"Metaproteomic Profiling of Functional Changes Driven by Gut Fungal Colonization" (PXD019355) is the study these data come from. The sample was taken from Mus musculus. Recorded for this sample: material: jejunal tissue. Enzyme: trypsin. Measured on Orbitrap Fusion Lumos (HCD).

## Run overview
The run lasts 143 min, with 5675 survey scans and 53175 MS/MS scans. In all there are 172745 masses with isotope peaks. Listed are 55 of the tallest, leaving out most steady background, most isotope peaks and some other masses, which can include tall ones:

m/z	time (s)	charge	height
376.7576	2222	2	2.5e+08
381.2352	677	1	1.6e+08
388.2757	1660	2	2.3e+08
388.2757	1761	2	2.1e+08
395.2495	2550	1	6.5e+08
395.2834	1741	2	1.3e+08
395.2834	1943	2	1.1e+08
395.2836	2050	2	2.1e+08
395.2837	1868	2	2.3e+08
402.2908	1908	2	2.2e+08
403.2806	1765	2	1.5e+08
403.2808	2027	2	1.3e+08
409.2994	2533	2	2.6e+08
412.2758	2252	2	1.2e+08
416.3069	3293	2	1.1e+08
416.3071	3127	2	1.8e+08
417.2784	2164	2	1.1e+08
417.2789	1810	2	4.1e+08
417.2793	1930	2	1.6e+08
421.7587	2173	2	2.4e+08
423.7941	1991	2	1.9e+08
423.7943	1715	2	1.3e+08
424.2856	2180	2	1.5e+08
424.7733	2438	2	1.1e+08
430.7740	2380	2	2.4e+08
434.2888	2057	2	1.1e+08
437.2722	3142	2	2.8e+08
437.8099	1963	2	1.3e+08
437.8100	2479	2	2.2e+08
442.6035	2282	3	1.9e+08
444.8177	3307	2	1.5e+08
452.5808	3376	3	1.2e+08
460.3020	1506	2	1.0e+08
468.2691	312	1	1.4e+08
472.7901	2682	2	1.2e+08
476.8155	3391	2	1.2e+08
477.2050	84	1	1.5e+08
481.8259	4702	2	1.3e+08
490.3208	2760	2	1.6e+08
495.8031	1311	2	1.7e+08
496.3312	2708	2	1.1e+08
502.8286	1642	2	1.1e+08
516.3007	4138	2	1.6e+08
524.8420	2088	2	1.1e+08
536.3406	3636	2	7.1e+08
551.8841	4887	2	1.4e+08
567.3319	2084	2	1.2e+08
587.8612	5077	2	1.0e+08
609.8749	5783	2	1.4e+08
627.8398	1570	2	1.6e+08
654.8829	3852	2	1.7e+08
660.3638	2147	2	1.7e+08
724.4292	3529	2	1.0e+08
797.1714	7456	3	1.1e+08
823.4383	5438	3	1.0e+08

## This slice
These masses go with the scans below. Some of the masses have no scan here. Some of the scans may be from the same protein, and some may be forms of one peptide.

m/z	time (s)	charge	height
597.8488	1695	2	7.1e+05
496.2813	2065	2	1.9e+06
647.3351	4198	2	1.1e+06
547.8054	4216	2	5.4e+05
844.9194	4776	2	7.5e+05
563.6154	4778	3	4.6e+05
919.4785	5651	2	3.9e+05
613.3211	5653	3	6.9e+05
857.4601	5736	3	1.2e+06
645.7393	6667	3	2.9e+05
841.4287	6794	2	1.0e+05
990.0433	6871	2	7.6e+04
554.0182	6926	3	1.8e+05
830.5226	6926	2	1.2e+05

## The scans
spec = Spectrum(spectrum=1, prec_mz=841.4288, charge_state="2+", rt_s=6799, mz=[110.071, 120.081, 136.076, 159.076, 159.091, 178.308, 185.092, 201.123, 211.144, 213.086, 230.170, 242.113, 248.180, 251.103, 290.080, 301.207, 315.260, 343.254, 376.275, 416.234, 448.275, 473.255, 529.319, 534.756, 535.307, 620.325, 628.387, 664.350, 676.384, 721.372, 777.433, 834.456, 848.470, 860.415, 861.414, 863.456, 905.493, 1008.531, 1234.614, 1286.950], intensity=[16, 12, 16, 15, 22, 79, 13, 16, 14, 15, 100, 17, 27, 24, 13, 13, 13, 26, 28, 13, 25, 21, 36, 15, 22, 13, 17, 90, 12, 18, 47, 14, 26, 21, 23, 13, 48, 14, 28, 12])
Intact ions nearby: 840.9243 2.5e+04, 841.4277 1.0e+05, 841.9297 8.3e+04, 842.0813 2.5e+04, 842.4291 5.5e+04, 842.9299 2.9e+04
Peak annotations:
448.275 → b2
535.307 → b3
664.350 → b4
777.433 → b5
848.470 → b6
905.493 → b7
1234.614 → b10
159.076 → y2-H2O
120.081 → imm(F)
230.170 → tag ion
Plausible peptides:
* (tmt)-FASEIAGVDDLGTTG [very high]
Source protein: NADH-ubiquinone oxidoreductase 75 kDa subunit, mitochondrial (Ndufs1, Q91VD9)

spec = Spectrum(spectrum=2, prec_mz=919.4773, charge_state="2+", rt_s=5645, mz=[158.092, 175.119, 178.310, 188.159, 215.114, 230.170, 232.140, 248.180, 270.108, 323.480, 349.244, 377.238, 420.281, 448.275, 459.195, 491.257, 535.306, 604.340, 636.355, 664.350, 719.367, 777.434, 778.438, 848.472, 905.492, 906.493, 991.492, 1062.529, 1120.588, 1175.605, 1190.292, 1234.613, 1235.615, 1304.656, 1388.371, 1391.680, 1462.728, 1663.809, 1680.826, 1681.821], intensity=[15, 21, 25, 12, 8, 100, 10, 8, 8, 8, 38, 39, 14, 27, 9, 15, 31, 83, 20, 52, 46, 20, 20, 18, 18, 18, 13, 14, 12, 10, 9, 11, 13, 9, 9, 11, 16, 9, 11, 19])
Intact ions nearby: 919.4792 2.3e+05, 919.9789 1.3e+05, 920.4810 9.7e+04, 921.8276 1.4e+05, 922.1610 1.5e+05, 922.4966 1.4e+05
Relative to scan 1, the neutral mass is about 156.10 Da heavier. Shared peaks include scan 1's b2, b3, b4, b5, b6, b7 and b10.
Peak annotations:
175.119 → y1
232.140 → y2
491.257 → y5
604.340 → y6
719.367 → y7
377.238 → b1
448.275 → b2
535.306 → b3
664.350 → b4
777.434 → b5
848.472 → b6
905.492 → b7
1234.613 → b10
158.092 → y1-NH3
215.114 → y2-NH3
349.244 → a1
420.281 → a2
636.355 → a4
230.170 → tag ion
906.493 → b7+i
1235.615 → b10+i
Plausible peptides:
* (tmt)-FASEIAGVDDLGTTGR [very high]
Source protein: NADH-ubiquinone oxidoreductase 75 kDa subunit, mitochondrial (Ndufs1, Q91VD9)

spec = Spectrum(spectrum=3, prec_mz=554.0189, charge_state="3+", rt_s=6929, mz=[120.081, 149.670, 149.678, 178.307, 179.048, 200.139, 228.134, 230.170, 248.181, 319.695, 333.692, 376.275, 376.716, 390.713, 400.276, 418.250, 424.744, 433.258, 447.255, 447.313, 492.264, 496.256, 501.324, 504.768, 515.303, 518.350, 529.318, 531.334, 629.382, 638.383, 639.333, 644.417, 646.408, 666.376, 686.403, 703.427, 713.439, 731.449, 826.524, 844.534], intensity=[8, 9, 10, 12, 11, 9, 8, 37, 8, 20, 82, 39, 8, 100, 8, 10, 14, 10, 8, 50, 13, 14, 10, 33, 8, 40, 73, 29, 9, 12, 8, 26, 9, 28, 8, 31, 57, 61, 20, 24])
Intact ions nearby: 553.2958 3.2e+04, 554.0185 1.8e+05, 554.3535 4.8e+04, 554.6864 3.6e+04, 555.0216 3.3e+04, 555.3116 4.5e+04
Peak annotations:
376.275 → y1
447.313 → y2
518.350 → y3
646.408 → y4
703.427 → y5
418.250 → b2
531.334 → b3
644.417 → b4
731.449 → b5
844.534 → b6
501.324 → y3-NH3
629.382 → y4-NH3
686.403 → y5-NH3
713.439 → b5-H2O
826.524 → b6-H2O
230.170 → tag ion
Plausible peptides:
* (tmt)-STILSILGQAAK(tmt) [very high]
Source protein: Glutathione S-transferase theta-2 (Gstt2, Q61133)

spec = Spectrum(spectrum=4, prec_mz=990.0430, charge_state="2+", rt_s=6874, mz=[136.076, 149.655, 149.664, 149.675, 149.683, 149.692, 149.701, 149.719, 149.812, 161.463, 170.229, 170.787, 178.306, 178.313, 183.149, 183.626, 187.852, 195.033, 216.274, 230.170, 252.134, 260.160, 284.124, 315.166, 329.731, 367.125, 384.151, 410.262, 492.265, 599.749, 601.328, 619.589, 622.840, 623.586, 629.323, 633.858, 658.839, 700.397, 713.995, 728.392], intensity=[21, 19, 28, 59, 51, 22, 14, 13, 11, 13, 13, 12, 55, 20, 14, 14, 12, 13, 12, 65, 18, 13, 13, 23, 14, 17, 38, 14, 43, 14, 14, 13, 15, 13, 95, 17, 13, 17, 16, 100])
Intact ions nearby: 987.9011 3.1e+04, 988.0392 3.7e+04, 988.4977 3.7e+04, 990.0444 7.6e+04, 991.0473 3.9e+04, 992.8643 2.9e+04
Peak annotations:
260.160 → y2
492.265 → b2
629.323 → b3
728.392 → b4
601.328 → a3
700.397 → a4
384.151 → internal-PNGD
230.170 → tag ion
Plausible peptides:
* (tmt)-FDHVPLATPNGDILIQ [very low]
Source protein: ATP-binding cassette sub-family D member 3 (Abcd3, P55096), if the peptide is right

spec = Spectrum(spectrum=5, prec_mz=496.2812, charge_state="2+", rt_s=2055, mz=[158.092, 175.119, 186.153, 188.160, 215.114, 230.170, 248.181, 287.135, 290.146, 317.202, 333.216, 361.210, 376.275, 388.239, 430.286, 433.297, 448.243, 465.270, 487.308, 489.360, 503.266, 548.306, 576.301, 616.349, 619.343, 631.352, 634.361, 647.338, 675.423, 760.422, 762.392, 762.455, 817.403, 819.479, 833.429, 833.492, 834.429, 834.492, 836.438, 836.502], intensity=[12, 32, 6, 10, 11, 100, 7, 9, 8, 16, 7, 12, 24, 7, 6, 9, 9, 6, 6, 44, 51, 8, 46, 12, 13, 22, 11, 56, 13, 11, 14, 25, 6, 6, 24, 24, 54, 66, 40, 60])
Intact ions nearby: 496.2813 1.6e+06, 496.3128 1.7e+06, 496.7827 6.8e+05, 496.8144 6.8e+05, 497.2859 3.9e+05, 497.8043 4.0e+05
Peak annotations:
175.119 → y1
631.352 → y6
361.210 → b1
448.243 → b2
576.301 → b3
647.338 → b4
760.422 → b5
158.092 → y1-NH3
215.114 → y2-NH3
333.216 → a1
548.306 → a3
619.343 → a4
287.135 → internal-SQA
230.170 → tag ion
Plausible peptides:
* (tmt)-MSQALGR [very high]
Source protein: ATP-binding cassette sub-family D member 3 (Abcd3, P55096)

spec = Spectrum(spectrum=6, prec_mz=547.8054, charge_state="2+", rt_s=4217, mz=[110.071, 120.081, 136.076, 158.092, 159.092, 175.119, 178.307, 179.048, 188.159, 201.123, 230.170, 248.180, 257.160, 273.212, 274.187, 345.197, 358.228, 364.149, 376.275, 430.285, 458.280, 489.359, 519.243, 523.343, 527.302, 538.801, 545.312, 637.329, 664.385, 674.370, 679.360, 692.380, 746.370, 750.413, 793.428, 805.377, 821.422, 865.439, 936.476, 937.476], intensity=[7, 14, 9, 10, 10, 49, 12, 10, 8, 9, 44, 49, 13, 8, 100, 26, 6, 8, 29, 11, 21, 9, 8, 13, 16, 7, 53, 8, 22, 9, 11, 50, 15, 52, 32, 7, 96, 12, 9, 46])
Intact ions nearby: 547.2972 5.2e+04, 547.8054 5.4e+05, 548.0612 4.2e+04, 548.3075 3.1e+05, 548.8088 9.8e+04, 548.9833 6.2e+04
Peak annotations:
175.119 → y1
274.187 → y2
637.329 → y5
750.413 → y6
345.197 → b1
458.280 → b2
545.312 → b3
692.380 → b4
821.422 → b5
158.092 → y1-NH3
257.160 → y2-NH3
527.302 → b3-H2O
674.370 → b4-H2O
430.285 → a2
664.385 → a4
793.428 → a5
538.801 → prec-H2O²⁺
201.123 → internal-LS
364.149 → internal-SFE
120.081 → imm(F)
230.170 → tag ion
Plausible peptides:
* (tmt)-DLSFEVR [very high]
Source protein: ATP-binding cassette sub-family D member 3 (Abcd3, P55096)

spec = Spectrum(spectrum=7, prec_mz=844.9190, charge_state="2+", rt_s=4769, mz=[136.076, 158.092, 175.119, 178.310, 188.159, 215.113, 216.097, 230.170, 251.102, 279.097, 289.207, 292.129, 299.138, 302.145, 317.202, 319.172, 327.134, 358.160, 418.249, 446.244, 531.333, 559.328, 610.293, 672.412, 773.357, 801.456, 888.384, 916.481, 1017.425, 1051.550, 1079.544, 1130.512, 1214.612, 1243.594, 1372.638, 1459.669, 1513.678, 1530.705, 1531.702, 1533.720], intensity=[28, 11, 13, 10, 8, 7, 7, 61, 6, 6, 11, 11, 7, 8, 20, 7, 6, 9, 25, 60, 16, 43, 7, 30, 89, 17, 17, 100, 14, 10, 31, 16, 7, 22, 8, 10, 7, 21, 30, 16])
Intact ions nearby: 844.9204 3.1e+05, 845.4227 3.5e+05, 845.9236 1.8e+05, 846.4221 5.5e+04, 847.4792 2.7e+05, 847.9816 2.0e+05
Peak annotations:
175.119 → y1
319.172 → y3
610.293 → y5
773.357 → y6
888.384 → y7
1017.425 → y8
1130.512 → y9
1243.594 → y10
1372.638 → y11
317.202 → b1
446.244 → b2
559.328 → b3
672.412 → b4
801.456 → b5
916.481 → b6
1079.544 → b7
158.092 → y1-NH3
215.113 → y2-NH3
302.145 → y3-NH3
289.207 → a1
418.249 → a2
531.333 → a3
1051.550 → a7
216.097 → internal-QS
251.102 → internal-DY-CO
279.097 → internal-DY
292.129 → internal-YQ
299.138 → internal-YY-CO
327.134 → internal-YY
358.160 → internal-LED
136.076 → imm(Y)
230.170 → tag ion
Plausible peptides:
* (tmt)-SELLEDYYQSGR [very high]
Source protein: ATP-binding cassette sub-family D member 3 (Abcd3, P55096)

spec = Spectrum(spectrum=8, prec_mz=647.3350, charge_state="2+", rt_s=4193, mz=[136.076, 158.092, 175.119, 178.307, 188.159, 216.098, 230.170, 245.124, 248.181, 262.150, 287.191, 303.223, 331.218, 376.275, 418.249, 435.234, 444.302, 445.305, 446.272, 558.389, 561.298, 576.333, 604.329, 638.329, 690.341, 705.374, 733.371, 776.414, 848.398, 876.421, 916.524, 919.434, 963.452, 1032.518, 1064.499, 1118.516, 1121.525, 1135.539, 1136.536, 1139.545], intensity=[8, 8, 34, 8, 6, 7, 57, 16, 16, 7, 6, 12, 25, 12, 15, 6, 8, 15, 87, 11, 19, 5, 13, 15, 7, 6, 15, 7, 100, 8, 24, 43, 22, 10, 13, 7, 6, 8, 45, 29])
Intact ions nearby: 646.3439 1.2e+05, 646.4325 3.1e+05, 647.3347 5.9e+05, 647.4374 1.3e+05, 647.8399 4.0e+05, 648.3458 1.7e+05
Peak annotations:
175.119 → y1
262.150 → y2
446.272 → y4
561.298 → y5
690.341 → y6
876.421 → y7
963.452 → y8
331.218 → b1
418.249 → b2
604.329 → b3
733.371 → b4
848.398 → b5
919.434 → b6
1032.518 → b7
158.092 → y1-NH3
245.124 → y2-NH3
303.223 → a1
576.333 → a3
705.374 → a4
638.329 → prec-H2O²⁺
230.170 → tag ion
Plausible peptides:
* (tmt)-TSWEDALSR [very high]
Source protein: NADH-ubiquinone oxidoreductase 75 kDa subunit, mitochondrial (Ndufs1, Q91VD9)

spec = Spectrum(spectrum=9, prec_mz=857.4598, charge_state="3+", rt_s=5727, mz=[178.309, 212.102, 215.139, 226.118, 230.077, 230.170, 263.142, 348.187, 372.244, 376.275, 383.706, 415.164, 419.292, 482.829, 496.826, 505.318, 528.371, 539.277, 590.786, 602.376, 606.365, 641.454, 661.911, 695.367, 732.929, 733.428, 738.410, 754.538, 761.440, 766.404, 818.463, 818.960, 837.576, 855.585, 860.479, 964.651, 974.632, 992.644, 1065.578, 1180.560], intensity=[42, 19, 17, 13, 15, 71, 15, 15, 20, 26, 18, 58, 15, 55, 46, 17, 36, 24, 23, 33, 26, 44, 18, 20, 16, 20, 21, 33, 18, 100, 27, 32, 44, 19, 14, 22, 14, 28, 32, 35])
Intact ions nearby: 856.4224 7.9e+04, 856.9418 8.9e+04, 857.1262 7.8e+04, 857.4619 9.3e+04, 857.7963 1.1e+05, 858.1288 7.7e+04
Peak annotations:
376.275 → y1
505.318 → y2
606.365 → y3
1065.578 → y8
539.277 → b3
695.367 → b5
348.187 → b5²⁺
766.404 → b6
383.706 → b6²⁺
1180.560 → b10
590.786 → b10²⁺
738.410 → a6
226.118 → internal-GAP
415.164 → internal-PMAD
230.170 → tag ion
Plausible peptides:
* (tmt)-HGDVGAPMADVILPGAAYTEK(tmt) [high]
Source protein: NADH-ubiquinone oxidoreductase 75 kDa subunit, mitochondrial (Ndufs1, Q91VD9)

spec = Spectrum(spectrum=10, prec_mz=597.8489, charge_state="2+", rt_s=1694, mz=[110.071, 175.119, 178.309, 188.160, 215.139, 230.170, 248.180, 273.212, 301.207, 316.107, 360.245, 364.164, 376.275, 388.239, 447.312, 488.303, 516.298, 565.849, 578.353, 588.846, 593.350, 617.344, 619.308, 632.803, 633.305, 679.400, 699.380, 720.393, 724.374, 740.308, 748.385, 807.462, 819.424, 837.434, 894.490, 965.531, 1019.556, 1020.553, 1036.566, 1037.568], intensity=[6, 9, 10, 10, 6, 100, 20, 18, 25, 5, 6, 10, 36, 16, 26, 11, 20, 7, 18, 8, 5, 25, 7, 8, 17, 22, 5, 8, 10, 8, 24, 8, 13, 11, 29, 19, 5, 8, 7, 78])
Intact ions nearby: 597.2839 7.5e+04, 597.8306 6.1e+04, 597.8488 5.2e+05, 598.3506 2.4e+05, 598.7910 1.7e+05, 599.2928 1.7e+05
Peak annotations:
376.275 → y1
447.312 → y2
578.353 → y3
679.400 → y4
807.462 → y5
894.490 → y6
301.207 → b1
388.239 → b2
516.298 → b3
617.344 → b4
748.385 → b5
819.424 → b6
273.212 → a1
360.245 → a2
488.303 → a3
720.393 → a5
588.846 → prec-H2O²⁺
230.170 → tag ion
Plausible peptides:
* (tmt)-ASQTMAK(tmt) [very high]
Source protein: NADH-ubiquinone oxidoreductase 75 kDa subunit, mitochondrial (Ndufs1, Q91VD9)

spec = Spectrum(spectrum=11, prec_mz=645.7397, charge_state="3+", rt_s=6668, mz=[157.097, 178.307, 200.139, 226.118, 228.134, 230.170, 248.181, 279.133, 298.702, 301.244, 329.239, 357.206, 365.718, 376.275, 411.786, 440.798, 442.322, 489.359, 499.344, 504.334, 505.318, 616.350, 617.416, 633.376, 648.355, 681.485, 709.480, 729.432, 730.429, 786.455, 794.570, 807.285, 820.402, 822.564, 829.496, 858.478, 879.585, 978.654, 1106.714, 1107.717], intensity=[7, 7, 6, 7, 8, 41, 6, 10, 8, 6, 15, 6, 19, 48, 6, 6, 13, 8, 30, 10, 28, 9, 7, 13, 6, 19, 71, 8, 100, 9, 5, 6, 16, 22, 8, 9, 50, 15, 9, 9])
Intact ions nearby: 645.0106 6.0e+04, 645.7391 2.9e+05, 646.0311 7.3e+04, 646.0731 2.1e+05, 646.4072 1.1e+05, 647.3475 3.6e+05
Peak annotations:
376.275 → y1
505.318 → y2
633.376 → y3
730.429 → y4
365.718 → y4²⁺
829.496 → y5
329.239 → b1
442.322 → b2
499.344 → b3
709.480 → b5
822.564 → b6
879.585 → b7
978.654 → b8
1106.714 → b9
616.350 → y3-NH3
357.206 → y4-NH3²⁺
301.244 → a1
681.485 → a5
794.570 → a6
157.097 → internal-GV
200.139 → internal-VQ-CO
226.118 → internal-PQ
228.134 → internal-VQ
230.170 → tag ion
1107.717 → b9+i
Plausible peptides:
* (tmt)-VLGPLIGVQVPQEK(tmt) [very high]
Source protein: Glutathione S-transferase theta-2 (Gstt2, Q61133)

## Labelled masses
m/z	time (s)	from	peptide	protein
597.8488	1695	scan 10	(tmt)-ASQTMAK(tmt)	Ndufs1
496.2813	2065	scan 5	(tmt)-MSQALGR	Abcd3
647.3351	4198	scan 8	(tmt)-TSWEDALSR	Ndufs1
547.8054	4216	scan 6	(tmt)-DLSFEVR	Abcd3
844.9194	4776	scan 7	(tmt)-SELLEDYYQSGR	Abcd3
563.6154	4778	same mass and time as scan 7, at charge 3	(tmt)-SELLEDYYQSGR	Abcd3
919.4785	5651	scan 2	(tmt)-FASEIAGVDDLGTTGR	Ndufs1
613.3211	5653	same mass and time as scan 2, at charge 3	(tmt)-FASEIAGVDDLGTTGR	Ndufs1
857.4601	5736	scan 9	(tmt)-HGDVGAPMADVILPGAAYTEK(tmt)	Ndufs1
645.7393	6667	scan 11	(tmt)-VLGPLIGVQVPQEK(tmt)	Gstt2
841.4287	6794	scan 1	(tmt)-FASEIAGVDDLGTTG	Ndufs1
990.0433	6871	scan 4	(tmt)-FDHVPLATPNGDILIQ (only a guess)	Abcd3, if the peptide is right
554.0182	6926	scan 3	(tmt)-STILSILGQAAK(tmt)	Gstt2
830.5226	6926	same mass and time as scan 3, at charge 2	(tmt)-STILSILGQAAK(tmt)	Gstt2

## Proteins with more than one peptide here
- Scans 1, 2, 8, 9 and 10: 5 peptides of NADH-ubiquinone oxidoreductase 75 kDa subunit, mitochondrial (Ndufs1, Q91VD9). These scans cover residues 185-200, 317-325, 572-592 and 703-709 of its 727 residues.
- Scans 3 and 11: 2 peptides of Glutathione S-transferase theta-2 (Gstt2, Q61133). These scans cover residues 118-131 and 211-222 of its 244 residues.
- Scans 5, 6 and 7: 3 peptides of ATP-binding cassette sub-family D member 3 (Abcd3, P55096). These scans cover residues 351-362, 367-373 and 458-464 of its 659 residues. Scan 4 may belong here too.